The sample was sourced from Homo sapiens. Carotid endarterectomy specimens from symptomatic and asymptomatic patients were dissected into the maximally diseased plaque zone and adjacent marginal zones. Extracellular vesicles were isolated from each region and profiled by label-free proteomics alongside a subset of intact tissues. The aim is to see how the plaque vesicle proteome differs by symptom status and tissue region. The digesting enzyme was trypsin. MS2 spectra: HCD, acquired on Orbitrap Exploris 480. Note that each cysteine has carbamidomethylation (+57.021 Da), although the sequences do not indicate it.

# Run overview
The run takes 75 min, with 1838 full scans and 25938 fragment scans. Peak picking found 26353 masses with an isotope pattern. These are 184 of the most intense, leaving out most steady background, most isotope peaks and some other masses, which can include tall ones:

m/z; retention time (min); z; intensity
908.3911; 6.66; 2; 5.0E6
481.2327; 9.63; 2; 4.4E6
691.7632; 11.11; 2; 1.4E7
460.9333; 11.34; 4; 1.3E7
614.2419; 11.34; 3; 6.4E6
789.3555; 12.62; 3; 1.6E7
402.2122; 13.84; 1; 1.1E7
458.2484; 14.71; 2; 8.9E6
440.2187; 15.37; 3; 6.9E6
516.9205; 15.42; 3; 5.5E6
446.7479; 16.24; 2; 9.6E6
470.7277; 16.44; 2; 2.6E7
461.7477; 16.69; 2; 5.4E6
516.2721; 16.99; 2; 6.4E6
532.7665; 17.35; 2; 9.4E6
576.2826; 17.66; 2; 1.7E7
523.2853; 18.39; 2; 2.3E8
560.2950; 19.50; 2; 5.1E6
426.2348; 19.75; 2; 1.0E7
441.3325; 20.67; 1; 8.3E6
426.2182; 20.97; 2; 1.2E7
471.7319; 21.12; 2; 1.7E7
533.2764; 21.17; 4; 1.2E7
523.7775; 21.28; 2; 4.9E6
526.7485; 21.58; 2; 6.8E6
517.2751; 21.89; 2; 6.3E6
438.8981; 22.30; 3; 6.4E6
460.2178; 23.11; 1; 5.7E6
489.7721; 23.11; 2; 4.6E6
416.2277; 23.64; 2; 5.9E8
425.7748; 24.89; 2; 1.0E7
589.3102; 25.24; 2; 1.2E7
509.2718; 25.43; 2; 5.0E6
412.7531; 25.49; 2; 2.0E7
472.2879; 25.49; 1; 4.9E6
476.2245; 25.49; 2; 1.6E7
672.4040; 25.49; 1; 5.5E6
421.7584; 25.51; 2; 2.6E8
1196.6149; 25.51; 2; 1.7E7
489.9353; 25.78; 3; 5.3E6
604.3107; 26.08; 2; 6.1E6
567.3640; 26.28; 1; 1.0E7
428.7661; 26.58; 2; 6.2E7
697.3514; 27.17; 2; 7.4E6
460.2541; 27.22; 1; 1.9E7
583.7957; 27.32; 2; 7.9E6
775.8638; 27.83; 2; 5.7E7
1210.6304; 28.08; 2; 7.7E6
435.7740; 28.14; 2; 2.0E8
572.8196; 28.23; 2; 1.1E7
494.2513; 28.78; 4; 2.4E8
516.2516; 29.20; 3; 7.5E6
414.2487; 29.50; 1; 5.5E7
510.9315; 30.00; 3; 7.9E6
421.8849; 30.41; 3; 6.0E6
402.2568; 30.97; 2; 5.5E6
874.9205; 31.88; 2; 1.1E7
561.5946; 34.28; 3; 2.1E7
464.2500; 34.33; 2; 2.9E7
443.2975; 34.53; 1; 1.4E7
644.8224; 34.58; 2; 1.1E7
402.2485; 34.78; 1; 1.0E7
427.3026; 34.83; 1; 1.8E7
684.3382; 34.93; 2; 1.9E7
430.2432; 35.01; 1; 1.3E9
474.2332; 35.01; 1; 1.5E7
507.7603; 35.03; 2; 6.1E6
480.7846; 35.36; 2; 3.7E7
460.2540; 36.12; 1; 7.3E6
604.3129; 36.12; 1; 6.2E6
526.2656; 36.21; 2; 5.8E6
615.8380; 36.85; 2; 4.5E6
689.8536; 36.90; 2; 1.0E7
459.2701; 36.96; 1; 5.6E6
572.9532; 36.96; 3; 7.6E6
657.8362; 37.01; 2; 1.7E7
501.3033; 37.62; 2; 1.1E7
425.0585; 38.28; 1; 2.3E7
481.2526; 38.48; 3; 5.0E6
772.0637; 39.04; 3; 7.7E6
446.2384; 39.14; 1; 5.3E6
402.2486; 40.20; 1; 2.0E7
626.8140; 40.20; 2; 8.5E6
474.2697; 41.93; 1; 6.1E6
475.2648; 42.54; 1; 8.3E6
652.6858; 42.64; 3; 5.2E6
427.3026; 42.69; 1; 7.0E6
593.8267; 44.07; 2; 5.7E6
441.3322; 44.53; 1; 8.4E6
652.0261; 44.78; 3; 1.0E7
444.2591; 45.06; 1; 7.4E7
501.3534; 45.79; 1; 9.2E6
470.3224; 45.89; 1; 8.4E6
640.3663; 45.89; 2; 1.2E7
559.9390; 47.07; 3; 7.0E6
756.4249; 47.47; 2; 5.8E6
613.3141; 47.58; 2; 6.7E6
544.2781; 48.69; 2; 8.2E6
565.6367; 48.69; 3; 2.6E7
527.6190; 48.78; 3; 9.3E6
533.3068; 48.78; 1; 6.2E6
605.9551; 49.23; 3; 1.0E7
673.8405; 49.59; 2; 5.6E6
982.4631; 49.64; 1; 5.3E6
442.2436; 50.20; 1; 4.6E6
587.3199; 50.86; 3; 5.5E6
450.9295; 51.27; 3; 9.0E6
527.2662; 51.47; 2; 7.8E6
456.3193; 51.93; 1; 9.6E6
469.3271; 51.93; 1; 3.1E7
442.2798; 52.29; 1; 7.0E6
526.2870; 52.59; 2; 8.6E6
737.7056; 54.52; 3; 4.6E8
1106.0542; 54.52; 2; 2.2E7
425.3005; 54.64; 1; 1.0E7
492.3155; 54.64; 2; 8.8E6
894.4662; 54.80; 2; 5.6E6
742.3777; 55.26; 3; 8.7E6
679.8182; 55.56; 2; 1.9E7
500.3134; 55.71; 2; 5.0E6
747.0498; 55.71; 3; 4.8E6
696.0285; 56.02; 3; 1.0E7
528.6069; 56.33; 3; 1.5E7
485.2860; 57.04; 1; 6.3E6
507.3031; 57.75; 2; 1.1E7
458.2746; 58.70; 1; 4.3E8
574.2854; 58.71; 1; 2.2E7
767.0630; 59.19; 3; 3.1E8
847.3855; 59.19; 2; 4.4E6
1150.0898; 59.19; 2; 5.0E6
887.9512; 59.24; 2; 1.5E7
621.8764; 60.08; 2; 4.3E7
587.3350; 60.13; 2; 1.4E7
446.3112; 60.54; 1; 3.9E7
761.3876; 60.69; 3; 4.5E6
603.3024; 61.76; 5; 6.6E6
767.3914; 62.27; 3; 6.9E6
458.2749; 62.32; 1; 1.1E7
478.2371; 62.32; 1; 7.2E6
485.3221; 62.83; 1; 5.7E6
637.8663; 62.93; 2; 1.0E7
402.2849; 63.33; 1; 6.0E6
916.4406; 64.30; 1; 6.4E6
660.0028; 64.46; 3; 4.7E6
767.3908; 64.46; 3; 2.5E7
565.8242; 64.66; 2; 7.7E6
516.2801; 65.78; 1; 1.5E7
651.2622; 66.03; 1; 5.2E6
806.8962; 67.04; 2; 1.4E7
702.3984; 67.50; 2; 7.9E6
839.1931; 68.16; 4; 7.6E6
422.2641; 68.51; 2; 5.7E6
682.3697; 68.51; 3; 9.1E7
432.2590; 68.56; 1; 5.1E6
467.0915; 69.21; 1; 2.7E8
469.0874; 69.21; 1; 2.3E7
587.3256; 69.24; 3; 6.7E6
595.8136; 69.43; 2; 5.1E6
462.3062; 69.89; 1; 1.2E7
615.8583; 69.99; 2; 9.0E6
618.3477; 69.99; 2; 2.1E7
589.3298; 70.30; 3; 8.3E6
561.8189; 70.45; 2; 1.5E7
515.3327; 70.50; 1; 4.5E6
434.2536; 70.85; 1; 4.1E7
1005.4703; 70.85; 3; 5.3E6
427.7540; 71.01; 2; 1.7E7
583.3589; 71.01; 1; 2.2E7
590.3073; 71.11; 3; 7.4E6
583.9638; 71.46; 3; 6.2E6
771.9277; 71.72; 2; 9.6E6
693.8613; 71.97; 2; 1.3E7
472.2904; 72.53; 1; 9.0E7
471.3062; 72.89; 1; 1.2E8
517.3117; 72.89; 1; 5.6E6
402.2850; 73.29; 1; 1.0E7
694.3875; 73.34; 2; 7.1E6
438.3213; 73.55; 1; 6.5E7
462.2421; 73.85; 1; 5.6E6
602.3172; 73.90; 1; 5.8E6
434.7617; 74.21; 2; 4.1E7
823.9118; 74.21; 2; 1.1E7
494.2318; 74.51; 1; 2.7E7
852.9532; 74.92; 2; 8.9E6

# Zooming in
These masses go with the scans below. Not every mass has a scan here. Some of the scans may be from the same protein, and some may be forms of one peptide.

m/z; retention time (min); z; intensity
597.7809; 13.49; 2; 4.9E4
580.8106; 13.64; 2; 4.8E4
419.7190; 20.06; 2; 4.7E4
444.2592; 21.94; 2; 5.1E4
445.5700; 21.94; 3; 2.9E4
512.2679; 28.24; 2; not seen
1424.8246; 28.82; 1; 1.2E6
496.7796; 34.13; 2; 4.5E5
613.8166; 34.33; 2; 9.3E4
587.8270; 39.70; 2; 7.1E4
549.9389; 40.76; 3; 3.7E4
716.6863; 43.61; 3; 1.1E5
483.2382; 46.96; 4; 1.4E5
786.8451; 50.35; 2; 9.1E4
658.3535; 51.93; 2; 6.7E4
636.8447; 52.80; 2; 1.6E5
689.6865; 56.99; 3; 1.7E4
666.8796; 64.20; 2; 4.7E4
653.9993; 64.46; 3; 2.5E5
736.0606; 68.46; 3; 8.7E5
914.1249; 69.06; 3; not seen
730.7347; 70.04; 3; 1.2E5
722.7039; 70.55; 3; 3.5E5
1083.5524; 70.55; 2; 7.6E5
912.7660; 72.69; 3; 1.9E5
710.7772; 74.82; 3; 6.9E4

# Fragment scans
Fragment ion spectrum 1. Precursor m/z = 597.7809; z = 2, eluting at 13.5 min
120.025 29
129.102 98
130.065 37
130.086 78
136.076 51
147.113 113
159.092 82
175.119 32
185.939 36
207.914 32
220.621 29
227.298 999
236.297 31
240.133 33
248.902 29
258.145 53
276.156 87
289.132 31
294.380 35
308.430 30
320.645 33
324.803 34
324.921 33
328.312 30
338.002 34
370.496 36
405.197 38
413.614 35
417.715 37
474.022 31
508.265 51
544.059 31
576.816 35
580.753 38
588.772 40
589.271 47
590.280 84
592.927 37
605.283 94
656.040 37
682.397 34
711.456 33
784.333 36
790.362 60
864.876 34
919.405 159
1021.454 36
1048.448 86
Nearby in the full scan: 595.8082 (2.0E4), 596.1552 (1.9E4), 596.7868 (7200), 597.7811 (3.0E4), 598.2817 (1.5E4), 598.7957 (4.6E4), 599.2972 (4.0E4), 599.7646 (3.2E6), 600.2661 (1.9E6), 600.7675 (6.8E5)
Peak assignments:
| m/z | ion |
|---|---|
| 147.113 | y1 +K |
| 276.156 | y2 +E |
| 405.197 | y3 +E |
| 590.280 | y5 +GQ |
| 605.283 | b4 |
| 790.362 | b6 +GQ |
| 919.405 | b7 +E |
| 1048.448 | b8 +E |
| 129.102 | y1-H2O |
| 130.086 | y1-NH3 |
| 258.145 | y2-H2O |
| 588.772 | parent-H2O++ |
| 589.271 | parent-NH3++ |
| 159.092 | imm W |
Candidate: WFRN(+0.98)GQEEK
Confidence: probable

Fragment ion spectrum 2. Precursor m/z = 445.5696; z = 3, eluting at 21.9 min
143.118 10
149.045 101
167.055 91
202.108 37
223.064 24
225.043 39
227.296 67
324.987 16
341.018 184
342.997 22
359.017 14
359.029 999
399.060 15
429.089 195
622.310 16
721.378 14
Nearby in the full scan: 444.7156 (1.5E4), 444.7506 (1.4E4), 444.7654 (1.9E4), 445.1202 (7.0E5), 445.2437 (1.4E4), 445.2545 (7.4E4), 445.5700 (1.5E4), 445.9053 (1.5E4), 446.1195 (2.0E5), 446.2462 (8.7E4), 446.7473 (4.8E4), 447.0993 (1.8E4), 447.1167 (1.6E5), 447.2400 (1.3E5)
Peak assignments: none
Candidate: unknown

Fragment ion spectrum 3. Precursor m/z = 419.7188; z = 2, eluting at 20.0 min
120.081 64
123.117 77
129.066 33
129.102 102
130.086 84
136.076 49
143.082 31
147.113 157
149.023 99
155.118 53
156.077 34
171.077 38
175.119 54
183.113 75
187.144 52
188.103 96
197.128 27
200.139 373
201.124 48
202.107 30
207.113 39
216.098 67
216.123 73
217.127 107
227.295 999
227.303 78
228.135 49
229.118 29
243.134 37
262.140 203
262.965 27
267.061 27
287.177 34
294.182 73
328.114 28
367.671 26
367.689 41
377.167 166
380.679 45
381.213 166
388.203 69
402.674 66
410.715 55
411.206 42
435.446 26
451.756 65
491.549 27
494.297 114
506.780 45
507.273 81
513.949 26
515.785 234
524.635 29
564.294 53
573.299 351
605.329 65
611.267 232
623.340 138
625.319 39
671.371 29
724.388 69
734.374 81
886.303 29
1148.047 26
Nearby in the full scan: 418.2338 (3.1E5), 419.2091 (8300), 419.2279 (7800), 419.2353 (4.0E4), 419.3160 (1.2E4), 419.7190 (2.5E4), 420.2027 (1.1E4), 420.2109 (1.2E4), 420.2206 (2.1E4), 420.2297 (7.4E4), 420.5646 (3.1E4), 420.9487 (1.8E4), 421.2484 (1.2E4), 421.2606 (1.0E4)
Peak assignments:
| m/z | ion |
|---|---|
| 147.113 | y1 +K |
| 294.182 | y2 +F |
| 381.213 | y3 +S |
| 494.297 | y4 +I |
| 623.340 | y5 +E |
| 724.388 | y6 +T |
| 216.098 | b2 +NT |
| 129.102 | y1-H2O |
| 130.086 | y1-NH3 |
| 605.329 | y5-H2O |
| 328.114 | b3-NH3 |
| 188.103 | a2 |
| 410.715 | parent-H2O++ |
| 411.206 | parent-NH3++ |
| 120.081 | imm F |
Candidate: NTEISFK
Confidence: confident

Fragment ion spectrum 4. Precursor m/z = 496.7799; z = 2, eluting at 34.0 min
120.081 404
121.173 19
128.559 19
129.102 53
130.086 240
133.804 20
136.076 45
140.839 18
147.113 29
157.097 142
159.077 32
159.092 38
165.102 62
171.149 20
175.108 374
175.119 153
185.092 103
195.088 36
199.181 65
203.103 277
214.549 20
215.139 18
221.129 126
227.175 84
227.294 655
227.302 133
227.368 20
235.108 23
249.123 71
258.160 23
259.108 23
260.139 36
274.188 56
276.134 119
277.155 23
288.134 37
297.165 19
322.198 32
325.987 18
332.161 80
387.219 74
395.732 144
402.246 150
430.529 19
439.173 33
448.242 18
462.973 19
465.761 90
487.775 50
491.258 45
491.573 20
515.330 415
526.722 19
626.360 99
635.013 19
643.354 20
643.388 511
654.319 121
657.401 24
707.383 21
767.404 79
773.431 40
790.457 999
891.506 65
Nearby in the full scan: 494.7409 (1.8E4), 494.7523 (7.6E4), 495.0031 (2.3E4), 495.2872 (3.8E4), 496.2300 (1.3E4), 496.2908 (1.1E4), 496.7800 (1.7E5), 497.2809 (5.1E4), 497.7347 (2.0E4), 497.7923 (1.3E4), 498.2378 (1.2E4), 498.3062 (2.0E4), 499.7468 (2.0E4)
Peak assignments:
| m/z | ion |
|---|---|
| 175.119 | y1 +R |
| 274.188 | y2 +V |
| 402.246 | y3 +Q |
| 515.330 | y4 +L |
| 643.388 | y5 +Q |
| 322.198 | y5++ |
| 790.457 | y6 +F |
| 395.732 | y6++ |
| 891.506 | y7 +T |
| 203.103 | b2 +TT |
| 626.360 | y5-NH3 |
| 773.431 | y6-NH3 |
| 387.219 | y6-NH3++ |
| 185.092 | b2-H2O |
| 332.161 | b3-H2O |
| 175.108 | a2 |
| 487.775 | parent-H2O++ |
| 221.129 | TF-CO internal |
| 249.123 | TF internal |
| 276.134 | FQ internal |
| 120.081 | imm F |
Candidate: TTFQLQVR
Confidence: confident

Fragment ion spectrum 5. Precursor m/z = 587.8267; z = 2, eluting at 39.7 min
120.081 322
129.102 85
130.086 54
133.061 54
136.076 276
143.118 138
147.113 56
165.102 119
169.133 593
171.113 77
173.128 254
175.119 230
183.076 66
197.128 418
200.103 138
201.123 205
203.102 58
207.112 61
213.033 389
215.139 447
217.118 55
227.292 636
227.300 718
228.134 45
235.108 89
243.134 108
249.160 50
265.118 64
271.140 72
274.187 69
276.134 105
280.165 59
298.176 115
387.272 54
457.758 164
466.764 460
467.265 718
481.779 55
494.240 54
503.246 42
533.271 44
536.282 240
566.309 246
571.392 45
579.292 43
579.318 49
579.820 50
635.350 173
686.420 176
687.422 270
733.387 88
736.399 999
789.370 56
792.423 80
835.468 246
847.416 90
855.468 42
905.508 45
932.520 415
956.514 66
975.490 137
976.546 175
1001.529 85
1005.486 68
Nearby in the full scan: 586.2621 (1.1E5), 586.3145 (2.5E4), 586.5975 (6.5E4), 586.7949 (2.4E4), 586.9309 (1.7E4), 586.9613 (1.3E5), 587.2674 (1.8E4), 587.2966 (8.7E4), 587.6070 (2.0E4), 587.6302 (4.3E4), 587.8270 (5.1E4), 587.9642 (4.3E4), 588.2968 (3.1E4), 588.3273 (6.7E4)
Peak assignments:
| m/z | ion |
|---|---|
| 217.118 | y2 +PT |
| 536.282 | y4 +YR |
| 635.350 | y5 +V |
| 736.399 | y6 +T |
| 835.468 | y7 +V |
| 932.520 | y8 +P |
| 466.764 | y8++ |
| 243.134 | b2 +EI |
| 457.758 | y8-H2O++ |
| 215.139 | a2 |
| 579.318 | parent-NH3++ |
| 280.165 | PVT-H2O internal |
| 298.176 | PVT internal |
| 136.076 | imm Y |
| 579.820 | parent-NH3++ isotope |
Candidate: EIPVTVYRPT
Confidence: confident

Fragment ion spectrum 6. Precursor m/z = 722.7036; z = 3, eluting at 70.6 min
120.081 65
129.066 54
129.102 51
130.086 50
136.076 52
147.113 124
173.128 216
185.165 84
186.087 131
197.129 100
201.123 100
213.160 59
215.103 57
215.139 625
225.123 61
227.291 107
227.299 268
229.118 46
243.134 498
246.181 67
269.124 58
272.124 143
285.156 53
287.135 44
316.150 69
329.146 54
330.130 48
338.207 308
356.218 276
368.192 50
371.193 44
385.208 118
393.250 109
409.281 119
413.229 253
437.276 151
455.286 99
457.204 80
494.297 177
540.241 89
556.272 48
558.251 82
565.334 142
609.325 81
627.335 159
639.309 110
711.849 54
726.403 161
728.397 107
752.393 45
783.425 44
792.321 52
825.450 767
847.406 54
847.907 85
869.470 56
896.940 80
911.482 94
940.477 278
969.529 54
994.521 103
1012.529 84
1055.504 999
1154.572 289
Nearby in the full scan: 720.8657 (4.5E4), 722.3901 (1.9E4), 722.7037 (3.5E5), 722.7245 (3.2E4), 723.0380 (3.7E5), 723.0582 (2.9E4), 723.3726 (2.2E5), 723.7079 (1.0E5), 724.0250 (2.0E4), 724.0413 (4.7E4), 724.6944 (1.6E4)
Peak assignments:
| m/z | ion |
|---|---|
| 147.113 | y1 +K |
| 246.181 | y2 +V |
| 393.250 | y3 +F |
| 197.129 | y3++ |
| 494.297 | y4 +T |
| 565.334 | y5 +A |
| 728.397 | y6 +Y |
| 825.450 | y7 +P |
| 413.229 | y7++ |
| 940.477 | y8 +D |
| 1055.504 | y9 +D |
| 1154.572 | y10 +V |
| 243.134 | b2 +EI |
| 356.218 | b3 +L |
| 455.286 | b4 +V |
| 627.335 | b6 +GD |
| 726.403 | b7 +V |
| 783.425 | b8 +G |
| 911.482 | b9 +Q |
| 1012.529 | b10 +T |
| 129.102 | y1-H2O |
| 130.086 | y1-NH3 |
| 711.849 | y13-H2O++ |
| 847.406 | y16-H2O++ |
| 896.940 | y17-H2O++ |
| 225.123 | b2-H2O |
| 338.207 | b3-H2O |
| 437.276 | b4-H2O |
| 609.325 | b6-H2O |
| 994.521 | b10-H2O |
| 215.139 | a2 |
| 173.128 | TV-CO internal |
| 185.165 | LV-CO internal |
| 186.087 | GQ internal |
| 201.123 | TV internal |
| 213.160 | LV internal |
| 215.103 | DV internal |
| 269.124 | GQT-H2O internal |
| 272.124 | VGD internal |
| 285.156 | VGQ internal |
| 287.135 | GQT internal |
| 316.150 | TVD internal |
| 329.146 | GDVG internal |
| 330.130 | VDD internal |
| 371.193 | VGDV internal |
| 385.208 | LVGD internal |
| 120.081 | imm F |
| 136.076 | imm Y |
| 847.907 | y16-H2O++ isotope |
Candidate: EILVGDVGQTVDDPYATFVK
Confidence: confident

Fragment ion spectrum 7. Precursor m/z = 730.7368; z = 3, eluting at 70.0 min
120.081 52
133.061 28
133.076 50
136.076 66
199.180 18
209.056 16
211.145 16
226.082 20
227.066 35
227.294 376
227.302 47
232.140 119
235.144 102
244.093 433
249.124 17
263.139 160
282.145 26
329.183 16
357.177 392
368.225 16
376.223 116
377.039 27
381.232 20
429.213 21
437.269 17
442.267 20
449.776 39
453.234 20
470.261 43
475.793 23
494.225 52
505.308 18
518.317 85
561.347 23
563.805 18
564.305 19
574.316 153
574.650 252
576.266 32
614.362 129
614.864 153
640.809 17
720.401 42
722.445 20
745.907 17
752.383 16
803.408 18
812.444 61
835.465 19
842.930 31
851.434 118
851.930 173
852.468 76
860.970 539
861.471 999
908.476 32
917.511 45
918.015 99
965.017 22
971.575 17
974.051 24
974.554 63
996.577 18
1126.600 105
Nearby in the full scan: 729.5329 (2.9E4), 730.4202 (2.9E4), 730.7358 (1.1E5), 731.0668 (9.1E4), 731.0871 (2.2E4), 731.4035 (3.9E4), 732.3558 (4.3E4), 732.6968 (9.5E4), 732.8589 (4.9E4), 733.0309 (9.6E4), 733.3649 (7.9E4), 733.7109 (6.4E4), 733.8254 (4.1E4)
Peak assignments:
| m/z | ion |
|---|---|
| 232.140 | y2 +GR |
| 614.362 | y11++ |
| 720.401 | y13++ +PN(+0.98) |
| 812.444 | y15++ +PS |
| 860.970 | y16++ +P |
| 917.511 | y17++ +L |
| 974.051 | y18++ +L |
| 244.093 | b2 +DQ |
| 357.177 | b3 +L |
| 470.261 | b4 +L |
| 226.082 | b2-H2O |
| 227.066 | b2-NH3 |
| 453.234 | b4-NH3 |
| 329.183 | a3 |
| 442.267 | a4 |
| 282.145 | PPS internal |
| 494.225 | PPSPN(+0.98) internal |
| 614.864 | y11++ isotope |
| 861.471 | y16++ isotope |
Candidate: DQLLPPSPN(+0.98)NRIALVITDGR
Confidence: likely
Other candidates: DQLLPPSPNN(+0.98)RIALVITDGR - unlikely

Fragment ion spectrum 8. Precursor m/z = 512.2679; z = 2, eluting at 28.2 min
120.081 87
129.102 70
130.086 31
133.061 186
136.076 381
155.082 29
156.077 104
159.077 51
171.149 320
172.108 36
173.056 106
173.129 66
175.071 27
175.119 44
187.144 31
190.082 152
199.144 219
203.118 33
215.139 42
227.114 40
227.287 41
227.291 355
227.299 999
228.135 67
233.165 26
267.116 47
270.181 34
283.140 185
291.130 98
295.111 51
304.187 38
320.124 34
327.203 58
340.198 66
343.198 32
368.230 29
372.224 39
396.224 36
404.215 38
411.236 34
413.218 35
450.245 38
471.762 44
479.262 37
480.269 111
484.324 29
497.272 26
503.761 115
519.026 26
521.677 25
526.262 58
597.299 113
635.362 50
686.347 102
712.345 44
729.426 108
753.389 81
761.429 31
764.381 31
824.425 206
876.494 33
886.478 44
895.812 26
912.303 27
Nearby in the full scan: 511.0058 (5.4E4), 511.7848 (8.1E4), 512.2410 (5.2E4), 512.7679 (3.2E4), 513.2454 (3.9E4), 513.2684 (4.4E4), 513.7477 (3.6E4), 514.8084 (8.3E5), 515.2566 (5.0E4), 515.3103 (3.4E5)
Peak assignments:
| m/z | ion |
|---|---|
| 175.119 | y1 +R |
| 484.324 | y4 +PVI |
| 729.426 | y7 +SGT |
| 876.494 | y8 +F |
| 295.111 | b2 +M(+15.99)F |
| 267.116 | a2 |
| 480.269 | parent-CH4SO++ |
| 120.081 | imm F |
Candidate: M(+15.99)FSGTPVIR
Confidence: probable

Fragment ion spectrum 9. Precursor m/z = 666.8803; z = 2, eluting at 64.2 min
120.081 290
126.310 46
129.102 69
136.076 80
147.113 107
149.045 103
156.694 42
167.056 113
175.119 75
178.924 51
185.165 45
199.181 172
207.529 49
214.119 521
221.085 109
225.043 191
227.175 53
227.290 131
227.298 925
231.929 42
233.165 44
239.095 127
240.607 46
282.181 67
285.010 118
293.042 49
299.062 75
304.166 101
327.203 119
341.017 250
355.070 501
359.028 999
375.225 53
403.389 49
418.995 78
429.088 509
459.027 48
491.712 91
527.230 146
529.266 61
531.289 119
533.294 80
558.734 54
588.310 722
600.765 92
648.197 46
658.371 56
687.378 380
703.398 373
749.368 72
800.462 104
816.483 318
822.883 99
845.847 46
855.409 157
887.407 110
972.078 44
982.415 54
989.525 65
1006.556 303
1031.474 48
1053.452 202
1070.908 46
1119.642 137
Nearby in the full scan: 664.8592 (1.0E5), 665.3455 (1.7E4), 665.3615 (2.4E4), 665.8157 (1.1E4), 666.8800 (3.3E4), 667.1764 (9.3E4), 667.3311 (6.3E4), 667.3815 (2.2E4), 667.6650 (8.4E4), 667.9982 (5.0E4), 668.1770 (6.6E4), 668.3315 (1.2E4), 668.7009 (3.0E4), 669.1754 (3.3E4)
Peak assignments:
| m/z | ion |
|---|---|
| 147.113 | y1 +K |
| 375.225 | y3 +VE |
| 533.294 | y5 +SA |
| 703.398 | y7 +GL |
| 816.483 | y8 +L |
| 1006.556 | y9 +W(+3.99) |
| 1119.642 | y10 +I |
| 214.119 | b2 +VN |
| 327.203 | b3 +I |
| 687.378 | b6 +W(+3.99)LG |
| 800.462 | b7 +L |
| 129.102 | y1-H2O |
| 989.525 | y9-NH3 |
| 658.371 | parent-NH3++ |
Candidate: VNIW(+3.99)LGLSAVEK
Confidence: probable

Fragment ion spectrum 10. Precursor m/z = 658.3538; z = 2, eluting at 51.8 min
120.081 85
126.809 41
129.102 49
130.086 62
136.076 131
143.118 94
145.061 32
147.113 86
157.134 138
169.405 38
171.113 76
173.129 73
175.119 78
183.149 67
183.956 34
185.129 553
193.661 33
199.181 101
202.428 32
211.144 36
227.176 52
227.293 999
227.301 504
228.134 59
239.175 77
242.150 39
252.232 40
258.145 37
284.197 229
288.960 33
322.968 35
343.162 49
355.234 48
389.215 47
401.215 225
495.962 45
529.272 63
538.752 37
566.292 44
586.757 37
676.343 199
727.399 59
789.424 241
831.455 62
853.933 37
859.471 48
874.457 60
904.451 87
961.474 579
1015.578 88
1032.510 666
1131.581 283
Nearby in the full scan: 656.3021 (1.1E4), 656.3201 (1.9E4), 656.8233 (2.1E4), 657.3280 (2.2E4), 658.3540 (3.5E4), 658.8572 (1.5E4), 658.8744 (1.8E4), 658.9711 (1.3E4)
Peak assignments:
| m/z | ion |
|---|---|
| 175.119 | y1 +R |
| 401.215 | y3 +PE |
| 529.272 | y4 +Q |
| 676.343 | y5 +F |
| 789.424 | y6 +L |
| 904.451 | y7 +D |
| 961.474 | y8 +G |
| 1032.510 | y9 +A |
| 1131.581 | y10 +V |
| 566.292 | y10++ |
| 185.129 | b2 +IA |
| 284.197 | b3 +V |
| 355.234 | b4 +A |
| 157.134 | a2 |
| 143.118 | AV-CO internal |
| 171.113 | AV internal |
| 228.134 | VAG internal |
| 242.150 | AVA internal |
| 343.162 | VAGD internal |
| 389.215 | LFQ internal |
| 120.081 | imm F |
Candidate: IAVAGDLFQPER
Confidence: confident

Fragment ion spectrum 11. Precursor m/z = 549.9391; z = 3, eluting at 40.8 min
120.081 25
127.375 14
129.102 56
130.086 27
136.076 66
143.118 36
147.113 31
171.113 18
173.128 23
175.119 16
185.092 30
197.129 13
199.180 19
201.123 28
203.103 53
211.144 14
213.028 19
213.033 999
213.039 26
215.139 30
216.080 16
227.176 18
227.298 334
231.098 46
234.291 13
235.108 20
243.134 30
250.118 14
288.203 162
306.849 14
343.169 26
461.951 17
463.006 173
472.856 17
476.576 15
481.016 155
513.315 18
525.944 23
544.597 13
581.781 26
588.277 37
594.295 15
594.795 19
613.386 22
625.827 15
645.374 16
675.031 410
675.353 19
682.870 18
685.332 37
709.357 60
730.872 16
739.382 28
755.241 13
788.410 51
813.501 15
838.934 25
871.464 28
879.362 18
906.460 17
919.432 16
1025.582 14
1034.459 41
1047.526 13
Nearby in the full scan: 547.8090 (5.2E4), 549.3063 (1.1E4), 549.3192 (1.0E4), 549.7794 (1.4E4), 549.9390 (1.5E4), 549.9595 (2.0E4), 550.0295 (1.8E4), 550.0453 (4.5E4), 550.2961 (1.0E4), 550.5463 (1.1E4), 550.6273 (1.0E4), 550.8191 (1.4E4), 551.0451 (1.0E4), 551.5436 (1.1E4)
Peak assignments:
| m/z | ion |
|---|---|
| 175.119 | y1 +R |
| 588.277 | y4 +YYS |
| 685.332 | y5 +P |
| 343.169 | y5++ |
| 919.432 | y7 +FS |
| 1034.459 | y8 +N(+0.98) |
| 581.781 | y9++ +K |
| 709.357 | y12++ +AAI |
| 231.098 | b2 +TE |
| 203.103 | a2 |
| 120.081 | imm F |
| 136.076 | imm Y |
Candidate: TEAAIKN(+0.98)FSPYYSR
Confidence: probable

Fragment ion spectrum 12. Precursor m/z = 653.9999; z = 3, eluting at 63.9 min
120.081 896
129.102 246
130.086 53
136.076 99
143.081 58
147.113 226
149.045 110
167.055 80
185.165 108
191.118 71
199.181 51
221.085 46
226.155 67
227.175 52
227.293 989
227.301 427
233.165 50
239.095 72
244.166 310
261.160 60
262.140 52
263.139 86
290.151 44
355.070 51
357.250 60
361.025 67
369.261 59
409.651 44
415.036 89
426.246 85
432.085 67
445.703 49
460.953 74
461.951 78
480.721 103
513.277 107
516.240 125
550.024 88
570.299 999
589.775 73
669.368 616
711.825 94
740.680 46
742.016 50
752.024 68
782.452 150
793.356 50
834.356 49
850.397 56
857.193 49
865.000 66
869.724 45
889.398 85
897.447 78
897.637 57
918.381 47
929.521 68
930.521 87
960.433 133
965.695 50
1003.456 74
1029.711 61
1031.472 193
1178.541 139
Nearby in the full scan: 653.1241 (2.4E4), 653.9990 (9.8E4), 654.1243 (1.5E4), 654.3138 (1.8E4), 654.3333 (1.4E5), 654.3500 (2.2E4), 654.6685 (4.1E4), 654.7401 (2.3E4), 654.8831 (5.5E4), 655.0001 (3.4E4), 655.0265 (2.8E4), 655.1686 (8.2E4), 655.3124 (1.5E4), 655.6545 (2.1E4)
Peak assignments:
| m/z | ion |
|---|---|
| 426.246 | y4 |
| 513.277 | y5 +S |
| 570.299 | y6 +G |
| 669.368 | y7 +V |
| 782.452 | y8 +L |
| 929.521 | y9 +F |
| 227.175 | b2 +LL |
| 889.398 | b7 |
| 960.433 | b8 +A |
| 1031.472 | b9 +A |
| 1178.541 | b10 +F |
| 199.181 | a2 |
| 143.081 | AA internal |
| 233.165 | FL-CO internal |
| 261.160 | FL internal |
| 290.151 | AAF internal |
| 120.081 | imm F |
Candidate: LLEM(+15.99)EEQAAFLVGSAT(-18.01)PR
Confidence: likely
Other candidates: LLEM(+15.99)EEQAAFLVGS(-18.01)ATPR - unlikely

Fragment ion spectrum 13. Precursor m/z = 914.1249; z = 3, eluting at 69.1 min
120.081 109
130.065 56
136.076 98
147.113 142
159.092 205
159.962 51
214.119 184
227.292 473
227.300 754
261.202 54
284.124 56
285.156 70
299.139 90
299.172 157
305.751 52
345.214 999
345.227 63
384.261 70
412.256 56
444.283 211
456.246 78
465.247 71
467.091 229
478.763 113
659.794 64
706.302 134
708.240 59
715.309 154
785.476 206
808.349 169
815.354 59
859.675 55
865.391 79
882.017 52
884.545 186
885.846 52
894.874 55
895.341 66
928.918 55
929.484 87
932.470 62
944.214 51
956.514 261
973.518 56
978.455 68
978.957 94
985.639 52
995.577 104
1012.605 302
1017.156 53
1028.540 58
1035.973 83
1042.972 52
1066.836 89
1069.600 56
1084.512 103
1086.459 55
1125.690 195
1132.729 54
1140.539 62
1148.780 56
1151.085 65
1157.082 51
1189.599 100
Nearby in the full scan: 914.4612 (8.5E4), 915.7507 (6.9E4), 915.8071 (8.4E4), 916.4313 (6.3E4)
Peak assignments:
| m/z | ion |
|---|---|
| 147.113 | y1 +K |
| 345.214 | y3 +PT |
| 444.283 | y4 +V |
| 785.476 | y7 +DLL |
| 884.545 | y8 +V |
| 1012.605 | y9 +Q |
| 1125.690 | y10 +L |
| 214.119 | b2 +VN |
| 285.156 | b3 +A |
| 1086.459 | b10 |
| 715.309 | b13++ +QSQ |
| 808.349 | b14++ +W |
| 928.918 | b16++ +LQ |
| 978.455 | b17++ +V |
| 1035.973 | b18++ +D |
| 995.577 | y9-NH3 |
| 706.302 | b13-H2O++ |
| 1140.539 | b20-NH3++ |
| 456.246 | LQVD internal |
| 159.092 | imm W |
| 978.957 | b17++ isotope |
Candidate: VNAW(+3.99)TSGHNDQSQWLQVDLLVPTK
Confidence: likely

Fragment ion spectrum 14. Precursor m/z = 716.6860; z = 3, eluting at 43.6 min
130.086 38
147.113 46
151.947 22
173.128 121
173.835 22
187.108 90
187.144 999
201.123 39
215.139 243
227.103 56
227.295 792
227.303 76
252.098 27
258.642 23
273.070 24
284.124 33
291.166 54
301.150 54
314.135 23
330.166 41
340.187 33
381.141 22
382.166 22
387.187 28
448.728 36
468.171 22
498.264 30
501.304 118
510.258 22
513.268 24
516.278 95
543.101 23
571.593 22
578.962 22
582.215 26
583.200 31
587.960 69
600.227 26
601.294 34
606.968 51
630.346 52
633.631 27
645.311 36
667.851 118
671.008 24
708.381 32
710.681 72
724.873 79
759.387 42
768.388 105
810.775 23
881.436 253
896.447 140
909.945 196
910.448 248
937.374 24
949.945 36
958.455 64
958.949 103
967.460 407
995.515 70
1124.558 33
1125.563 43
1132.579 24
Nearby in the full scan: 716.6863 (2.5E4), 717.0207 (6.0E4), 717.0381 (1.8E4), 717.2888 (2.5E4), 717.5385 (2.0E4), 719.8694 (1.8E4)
Peak assignments:
| m/z | ion |
|---|---|
| 147.113 | y1 +K |
| 291.166 | y3 +SG |
| 501.304 | y5 +PL |
| 630.346 | y6 +E |
| 759.387 | y7 +E |
| 896.447 | y8 +H |
| 448.728 | y8++ |
| 995.515 | y9 +V |
| 498.264 | y9++ |
| 1124.558 | y10 +E |
| 667.851 | y12++ +PL |
| 724.873 | y13++ +N |
| 768.388 | y14++ +S |
| 881.436 | y16++ +PE |
| 909.945 | y17++ +G |
| 606.968 | y17+++ |
| 967.460 | y18++ +D |
| 645.311 | y18+++ |
| 215.139 | b2 +TL |
| 330.166 | b3 +D |
| 387.187 | b4 +G |
| 130.086 | y1-NH3 |
| 187.108 | y2-NH3 |
| 958.455 | y18-H2O++ |
| 958.949 | y18-NH3++ |
| 187.144 | a2 |
| 710.681 | parent-H2O+++ |
| 173.128 | LS-CO internal |
| 201.123 | LS internal |
| 227.103 | PE internal |
| 284.124 | GPE internal |
| 314.135 | PES internal |
| 340.187 | PLE internal |
| 910.448 | y17++ isotope |
| 1125.563 | y10 isotope |
Candidate: TLDGPESNPLEVHEEPLSGK
Confidence: confident

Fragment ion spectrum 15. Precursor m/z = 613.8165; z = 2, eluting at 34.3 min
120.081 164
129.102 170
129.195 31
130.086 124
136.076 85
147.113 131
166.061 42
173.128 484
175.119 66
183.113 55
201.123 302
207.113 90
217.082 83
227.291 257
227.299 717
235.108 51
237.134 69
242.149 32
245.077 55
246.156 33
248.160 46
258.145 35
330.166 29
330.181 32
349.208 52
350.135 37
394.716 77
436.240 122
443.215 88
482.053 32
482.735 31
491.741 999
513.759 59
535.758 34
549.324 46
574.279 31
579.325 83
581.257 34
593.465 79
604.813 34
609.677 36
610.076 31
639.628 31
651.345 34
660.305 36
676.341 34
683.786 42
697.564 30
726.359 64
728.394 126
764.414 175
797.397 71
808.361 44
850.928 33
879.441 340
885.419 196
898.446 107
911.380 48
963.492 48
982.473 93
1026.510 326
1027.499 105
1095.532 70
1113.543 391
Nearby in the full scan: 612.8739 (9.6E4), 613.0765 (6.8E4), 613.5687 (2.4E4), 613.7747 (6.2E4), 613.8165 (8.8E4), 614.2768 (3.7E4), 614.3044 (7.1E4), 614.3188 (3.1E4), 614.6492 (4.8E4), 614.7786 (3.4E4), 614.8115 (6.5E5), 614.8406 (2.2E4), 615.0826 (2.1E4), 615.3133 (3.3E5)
Peak assignments:
| m/z | ion |
|---|---|
| 147.113 | y1 +K |
| 248.160 | y2 +T |
| 349.208 | y3 +T |
| 436.240 | y4 +S |
| 549.324 | y5 +I |
| 764.414 | y7 +SQ |
| 879.441 | y8 +D |
| 1026.510 | y9 +F |
| 513.759 | y9++ |
| 1113.543 | y10 +S |
| 201.123 | b2 +IS |
| 129.102 | y1-H2O |
| 130.086 | y1-NH3 |
| 1095.532 | y10-H2O |
| 183.113 | b2-H2O |
| 330.181 | b3-H2O |
| 660.305 | b6-H2O |
| 173.128 | a2 |
| 604.813 | parent-H2O++ |
| 350.135 | SFD internal |
| 120.081 | imm F |
Candidate: ISFDSQISTTK
Confidence: confident

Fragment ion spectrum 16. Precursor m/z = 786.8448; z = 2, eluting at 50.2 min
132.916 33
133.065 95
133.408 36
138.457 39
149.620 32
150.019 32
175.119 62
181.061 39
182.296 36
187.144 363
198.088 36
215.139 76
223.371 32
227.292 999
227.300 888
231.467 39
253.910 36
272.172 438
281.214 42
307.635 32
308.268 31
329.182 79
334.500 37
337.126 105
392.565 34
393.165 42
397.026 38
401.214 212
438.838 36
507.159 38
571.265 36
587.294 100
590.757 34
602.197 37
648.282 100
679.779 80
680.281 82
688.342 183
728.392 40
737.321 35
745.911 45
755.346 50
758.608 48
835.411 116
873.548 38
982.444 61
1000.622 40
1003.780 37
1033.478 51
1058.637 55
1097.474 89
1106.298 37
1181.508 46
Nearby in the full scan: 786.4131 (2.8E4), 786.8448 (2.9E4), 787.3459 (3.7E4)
Peak assignments:
| m/z | ion |
|---|---|
| 175.119 | y1 +R |
| 272.172 | y2 +P |
| 401.214 | y3 +E |
| 587.294 | y4 +W |
| 688.342 | y5 +T |
| 835.411 | y6 +F |
| 982.444 | y7 +M(+15.99) |
| 1097.474 | y8 +D |
| 679.779 | y10++ +NM(+15.99) |
| 215.139 | b2 +TL |
| 329.182 | b3 +N |
| 1033.478 | y8-CH4SO |
| 187.144 | a2 |
| 680.281 | y10++ isotope |
Candidate: TLNM(+15.99)DM(+15.99)FTWEPR
Confidence: confident

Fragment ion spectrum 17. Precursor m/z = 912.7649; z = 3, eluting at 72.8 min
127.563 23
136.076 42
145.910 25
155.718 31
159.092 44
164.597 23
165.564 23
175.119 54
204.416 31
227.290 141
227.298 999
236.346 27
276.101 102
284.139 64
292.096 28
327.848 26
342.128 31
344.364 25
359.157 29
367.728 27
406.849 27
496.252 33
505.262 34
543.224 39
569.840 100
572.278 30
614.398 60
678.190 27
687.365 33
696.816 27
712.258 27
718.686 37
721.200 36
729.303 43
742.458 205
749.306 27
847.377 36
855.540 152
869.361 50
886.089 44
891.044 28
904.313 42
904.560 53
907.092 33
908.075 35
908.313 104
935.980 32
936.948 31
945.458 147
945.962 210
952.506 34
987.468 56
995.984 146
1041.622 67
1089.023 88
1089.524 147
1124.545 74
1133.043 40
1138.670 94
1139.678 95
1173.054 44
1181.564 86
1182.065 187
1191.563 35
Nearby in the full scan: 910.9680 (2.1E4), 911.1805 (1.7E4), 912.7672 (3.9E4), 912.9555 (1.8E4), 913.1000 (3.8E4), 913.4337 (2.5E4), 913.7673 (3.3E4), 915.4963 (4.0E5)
Peak assignments: none
Candidate: no confident match

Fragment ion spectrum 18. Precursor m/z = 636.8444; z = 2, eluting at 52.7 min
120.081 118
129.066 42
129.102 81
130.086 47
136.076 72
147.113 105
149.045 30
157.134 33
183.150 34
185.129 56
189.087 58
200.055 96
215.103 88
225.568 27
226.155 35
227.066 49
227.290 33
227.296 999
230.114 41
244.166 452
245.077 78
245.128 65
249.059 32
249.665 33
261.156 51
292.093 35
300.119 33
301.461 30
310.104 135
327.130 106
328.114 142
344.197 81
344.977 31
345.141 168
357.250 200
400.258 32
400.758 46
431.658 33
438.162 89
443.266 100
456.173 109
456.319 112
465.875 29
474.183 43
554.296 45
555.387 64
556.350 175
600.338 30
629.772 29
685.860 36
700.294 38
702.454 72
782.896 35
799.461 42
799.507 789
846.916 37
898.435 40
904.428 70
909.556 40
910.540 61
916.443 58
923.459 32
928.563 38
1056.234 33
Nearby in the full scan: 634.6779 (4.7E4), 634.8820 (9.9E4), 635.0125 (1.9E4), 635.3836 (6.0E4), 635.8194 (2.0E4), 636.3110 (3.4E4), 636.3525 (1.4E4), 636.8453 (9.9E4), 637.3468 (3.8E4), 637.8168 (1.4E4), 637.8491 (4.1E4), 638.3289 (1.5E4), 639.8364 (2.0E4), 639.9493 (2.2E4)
Peak assignments:
| m/z | ion |
|---|---|
| 147.113 | y1 +K |
| 244.166 | y2 +P |
| 357.250 | y3 +L |
| 456.319 | y4 +V |
| 555.387 | y5 +V |
| 702.454 | y6 +F |
| 799.507 | y7 +P |
| 400.258 | y7++ |
| 245.077 | b2 +EN(+0.98) |
| 474.183 | b4 +TQ |
| 916.443 | b8 |
| 129.102 | y1-H2O |
| 130.086 | y1-NH3 |
| 226.155 | y2-H2O |
| 910.540 | y8-NH3 |
| 227.066 | b2-H2O |
| 328.114 | b3-H2O |
| 456.173 | b4-H2O |
| 700.294 | b6-H2O |
| 898.435 | b8-H2O |
| 230.114 | TQ internal |
| 245.128 | PF internal |
| 327.130 | N(+0.98)TQ-H2O internal |
| 344.197 | PFV internal |
| 345.141 | N(+0.98)TQ internal |
| 443.266 | PFVV internal |
| 556.350 | PFVVL internal |
| 120.081 | imm F |
Candidate: EN(+0.98)TQPFVVLPK
Confidence: probable
Other candidates: ENTQ(+0.98)PFVVLPK - unlikely

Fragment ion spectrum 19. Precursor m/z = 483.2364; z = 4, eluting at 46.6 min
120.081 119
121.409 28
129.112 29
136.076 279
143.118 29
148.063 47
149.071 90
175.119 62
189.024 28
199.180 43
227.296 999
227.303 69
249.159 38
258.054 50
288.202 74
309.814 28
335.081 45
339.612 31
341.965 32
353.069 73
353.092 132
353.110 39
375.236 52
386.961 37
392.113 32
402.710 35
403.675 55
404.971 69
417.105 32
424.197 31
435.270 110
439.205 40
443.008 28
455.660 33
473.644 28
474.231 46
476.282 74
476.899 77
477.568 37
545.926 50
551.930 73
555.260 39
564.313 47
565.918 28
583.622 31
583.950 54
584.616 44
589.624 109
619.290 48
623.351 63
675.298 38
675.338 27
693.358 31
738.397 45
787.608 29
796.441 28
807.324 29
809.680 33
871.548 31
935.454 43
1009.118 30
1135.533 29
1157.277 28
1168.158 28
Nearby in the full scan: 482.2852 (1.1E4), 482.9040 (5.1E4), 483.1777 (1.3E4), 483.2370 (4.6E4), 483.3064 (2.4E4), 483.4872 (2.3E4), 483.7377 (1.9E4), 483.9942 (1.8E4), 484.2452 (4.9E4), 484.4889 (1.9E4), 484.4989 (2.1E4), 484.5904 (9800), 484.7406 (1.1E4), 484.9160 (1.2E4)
Peak assignments:
| m/z | ion |
|---|---|
| 175.119 | y1 +R |
| 288.202 | y2 +L |
| 435.270 | y3 +F |
| 564.313 | y4 +E |
| 693.358 | y5 +E |
| 935.454 | y7 +NQ |
| 551.930 | y12+++ |
| 589.624 | y13+++ +L |
| 555.260 | b8++ |
| 619.290 | b9++ +Q |
| 675.338 | y5-H2O |
| 675.298 | b10-NH3++ |
| 249.159 | a2 |
| 120.081 | imm F |
| 129.112 | imm R |
| 136.076 | imm Y |
Candidate: YLDRYFHNQEEFLR
Confidence: confident

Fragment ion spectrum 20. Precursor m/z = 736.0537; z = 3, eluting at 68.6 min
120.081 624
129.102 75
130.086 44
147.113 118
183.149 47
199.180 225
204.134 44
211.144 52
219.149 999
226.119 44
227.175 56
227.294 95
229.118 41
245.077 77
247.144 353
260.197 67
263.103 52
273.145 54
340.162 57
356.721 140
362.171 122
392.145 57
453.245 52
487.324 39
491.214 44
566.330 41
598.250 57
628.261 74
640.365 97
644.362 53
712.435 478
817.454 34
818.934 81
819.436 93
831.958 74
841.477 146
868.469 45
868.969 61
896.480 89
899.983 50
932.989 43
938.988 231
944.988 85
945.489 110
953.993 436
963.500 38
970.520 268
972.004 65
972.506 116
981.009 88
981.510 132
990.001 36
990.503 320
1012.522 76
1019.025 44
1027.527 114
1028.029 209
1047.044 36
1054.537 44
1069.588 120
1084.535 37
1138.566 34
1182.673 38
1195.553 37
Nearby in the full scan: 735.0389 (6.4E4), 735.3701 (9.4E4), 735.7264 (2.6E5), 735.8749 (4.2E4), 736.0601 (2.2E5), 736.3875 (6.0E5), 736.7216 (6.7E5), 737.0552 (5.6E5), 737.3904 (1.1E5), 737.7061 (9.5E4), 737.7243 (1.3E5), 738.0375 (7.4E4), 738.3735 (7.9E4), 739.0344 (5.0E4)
Peak assignments: none
Candidate: unidentified

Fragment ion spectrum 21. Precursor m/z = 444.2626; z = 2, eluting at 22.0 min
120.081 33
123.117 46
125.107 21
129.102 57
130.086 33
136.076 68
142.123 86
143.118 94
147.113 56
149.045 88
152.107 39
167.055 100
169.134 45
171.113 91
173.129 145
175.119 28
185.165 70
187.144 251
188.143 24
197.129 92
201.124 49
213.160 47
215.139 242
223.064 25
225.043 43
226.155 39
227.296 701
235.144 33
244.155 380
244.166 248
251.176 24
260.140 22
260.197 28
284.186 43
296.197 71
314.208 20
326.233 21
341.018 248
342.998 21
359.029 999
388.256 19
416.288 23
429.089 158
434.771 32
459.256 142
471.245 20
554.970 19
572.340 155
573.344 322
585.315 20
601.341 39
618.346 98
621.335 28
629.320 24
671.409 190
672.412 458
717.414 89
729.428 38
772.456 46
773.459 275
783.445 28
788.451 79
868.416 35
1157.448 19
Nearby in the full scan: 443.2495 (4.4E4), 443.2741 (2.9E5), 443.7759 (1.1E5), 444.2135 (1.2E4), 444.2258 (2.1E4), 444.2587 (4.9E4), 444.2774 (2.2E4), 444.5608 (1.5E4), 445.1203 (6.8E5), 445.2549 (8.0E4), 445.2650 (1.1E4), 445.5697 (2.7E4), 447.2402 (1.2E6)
Peak assignments:
| m/z | ion |
|---|---|
| 147.113 | y1 +K |
| 260.197 | y2 +I |
| 416.288 | y4 +GV |
| 618.346 | y6 +SD |
| 717.414 | y7 +V |
| 788.451 | y8 +A |
| 171.113 | b2 +VA |
| 129.102 | y1-H2O |
| 130.086 | y1-NH3 |
| 143.118 | a2 |
Candidate: VAVSDGVIK
Confidence: probable

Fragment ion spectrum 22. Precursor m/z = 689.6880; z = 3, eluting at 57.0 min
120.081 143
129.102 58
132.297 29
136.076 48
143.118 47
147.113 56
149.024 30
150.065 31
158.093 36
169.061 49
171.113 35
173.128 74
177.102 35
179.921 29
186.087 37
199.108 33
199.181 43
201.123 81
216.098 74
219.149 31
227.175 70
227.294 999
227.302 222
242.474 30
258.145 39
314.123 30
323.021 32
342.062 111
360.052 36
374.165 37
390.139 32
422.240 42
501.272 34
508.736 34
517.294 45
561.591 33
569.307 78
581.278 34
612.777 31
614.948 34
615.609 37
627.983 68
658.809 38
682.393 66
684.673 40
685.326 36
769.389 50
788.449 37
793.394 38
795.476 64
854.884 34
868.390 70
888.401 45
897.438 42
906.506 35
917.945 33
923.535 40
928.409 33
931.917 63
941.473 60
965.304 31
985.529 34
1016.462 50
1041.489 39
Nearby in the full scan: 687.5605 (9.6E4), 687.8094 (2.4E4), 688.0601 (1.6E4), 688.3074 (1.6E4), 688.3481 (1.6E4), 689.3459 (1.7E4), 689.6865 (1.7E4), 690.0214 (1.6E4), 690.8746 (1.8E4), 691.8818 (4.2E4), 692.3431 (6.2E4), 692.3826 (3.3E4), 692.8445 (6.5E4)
Peak assignments:
| m/z | ion |
|---|---|
| 147.113 | y1 +K |
| 422.240 | y3 +FQ |
| 569.307 | y4 +F |
| 682.393 | y5 +I |
| 795.476 | y6 +I |
| 923.535 | y7 +Q |
| 216.098 | b2 +SQ |
| 888.401 | b7 |
| 1016.462 | b8 +Q |
| 508.736 | b8++ |
| 129.102 | y1-H2O |
| 258.145 | y2-NH3 |
| 906.506 | y7-NH3 |
| 120.081 | imm F |
Candidate: SQM(+15.99)QHFLQQQIIFFQK
Confidence: confident

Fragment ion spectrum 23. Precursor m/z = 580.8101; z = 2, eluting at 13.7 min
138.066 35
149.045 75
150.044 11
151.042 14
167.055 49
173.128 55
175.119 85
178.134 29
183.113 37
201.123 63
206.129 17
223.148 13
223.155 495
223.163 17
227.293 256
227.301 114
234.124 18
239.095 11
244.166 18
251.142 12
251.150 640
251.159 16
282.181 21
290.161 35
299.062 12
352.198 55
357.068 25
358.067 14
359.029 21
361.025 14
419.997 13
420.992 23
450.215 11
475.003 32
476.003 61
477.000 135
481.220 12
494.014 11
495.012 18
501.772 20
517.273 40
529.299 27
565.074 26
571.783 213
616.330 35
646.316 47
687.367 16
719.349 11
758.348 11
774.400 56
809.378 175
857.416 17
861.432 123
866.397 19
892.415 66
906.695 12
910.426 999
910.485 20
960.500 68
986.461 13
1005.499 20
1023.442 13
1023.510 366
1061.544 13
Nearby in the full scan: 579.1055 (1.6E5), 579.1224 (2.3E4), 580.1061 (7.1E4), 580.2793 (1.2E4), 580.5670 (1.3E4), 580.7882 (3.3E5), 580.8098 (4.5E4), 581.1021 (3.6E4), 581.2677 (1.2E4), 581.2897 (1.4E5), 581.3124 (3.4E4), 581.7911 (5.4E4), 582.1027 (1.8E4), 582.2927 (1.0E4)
Peak assignments:
| m/z | ion |
|---|---|
| 244.166 | y2 +PK |
| 529.299 | y5 +PTS |
| 616.330 | y6 +S |
| 687.367 | y7 +A |
| 774.400 | y8 +S |
| 861.432 | y9 +S |
| 960.500 | y10 +V |
| 1061.544 | y11 +T |
| 201.123 | b2 +VT |
| 183.113 | b2-H2O |
| 282.181 | b3-H2O |
| 173.128 | a2 |
Candidate: VTVSSASPTSPK
Confidence: probable

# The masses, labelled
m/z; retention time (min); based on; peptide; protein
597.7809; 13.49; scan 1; WFRN(+0.98)GQEEK; HLA-DRB3 (or a close relative)
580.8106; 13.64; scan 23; VTVSSASPTSPK; Immunoglobulin alpha-2 heavy chain (P0DOX2)
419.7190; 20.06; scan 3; NTEISFK; FABP3 (or a close relative)
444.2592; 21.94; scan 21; VAVSDGVIK; CFL1
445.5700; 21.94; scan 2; unassigned; -
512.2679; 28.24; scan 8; M(+15.99)FSGTPVIR; GAS6
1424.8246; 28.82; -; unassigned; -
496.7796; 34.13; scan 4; TTFQLQVR; ITGB5
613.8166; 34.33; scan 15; ISFDSQISTTK; LAMA5
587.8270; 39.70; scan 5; EIPVTVYRPT; a variant or close relative of POSTN
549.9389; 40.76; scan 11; TEAAIKN(+0.98)FSPYYSR; NIBAN1
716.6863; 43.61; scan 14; TLDGPESNPLEVHEEPLSGK; RFTN1
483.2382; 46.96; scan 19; YLDRYFHNQEEFLR; HLA-DRB3
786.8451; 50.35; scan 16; TLNM(+15.99)DM(+15.99)FTWEPR; EDIL3
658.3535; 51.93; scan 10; IAVAGDLFQPER; GAS6
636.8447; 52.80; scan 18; EN(+0.98)TQPFVVLPK (site uncertain); NIBAN1
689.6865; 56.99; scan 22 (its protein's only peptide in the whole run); SQM(+15.99)QHFLQQQIIFFQK; SNX18 (rests on one peptide)
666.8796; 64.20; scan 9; VNIW(+3.99)LGLSAVEK; MYOF
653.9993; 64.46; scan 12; LLEM(+15.99)EEQAAFLVGSAT(-18.01)PR (site uncertain); AOC3
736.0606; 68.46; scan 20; unassigned; -
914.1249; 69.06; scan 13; VNAW(+3.99)TSGHNDQSQWLQVDLLVPTK (uncertain); EDIL3, if the peptide is right
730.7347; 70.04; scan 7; DQLLPPSPN(+0.98)NRIALVITDGR (site uncertain); COL6A1
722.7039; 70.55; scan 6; EILVGDVGQTVDDPYATFVK; CFL1
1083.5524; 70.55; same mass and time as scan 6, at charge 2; EILVGDVGQTVDDPYATFVK; CFL1
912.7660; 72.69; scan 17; unassigned; -
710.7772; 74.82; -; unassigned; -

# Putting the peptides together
- Scans 1 and 19: 2 peptides of HLA class II histocompatibility antigen, DR beta 3 chain (HLA-DRB3, P79483). These scans cover residues 55-68 and 160-168 of its 266 residues. 1 of the peptides could also come from a close relative.
- Scans 6 and 21: 2 peptides of Cofilin-1 (CFL1, P23528). These scans cover residues 5-13 and 54-73 of its 166 residues.
- Scans 8 and 10: 2 peptides of Growth arrest-specific protein 6 (GAS6, Q14393). These scans cover residues 300-308 and 403-414 of its 678 residues.
- Scans 11 and 18: 2 peptides of Protein Niban 1 (NIBAN1, Q9BZQ8). These scans cover residues 21-34 and 150-160 of its 928 residues.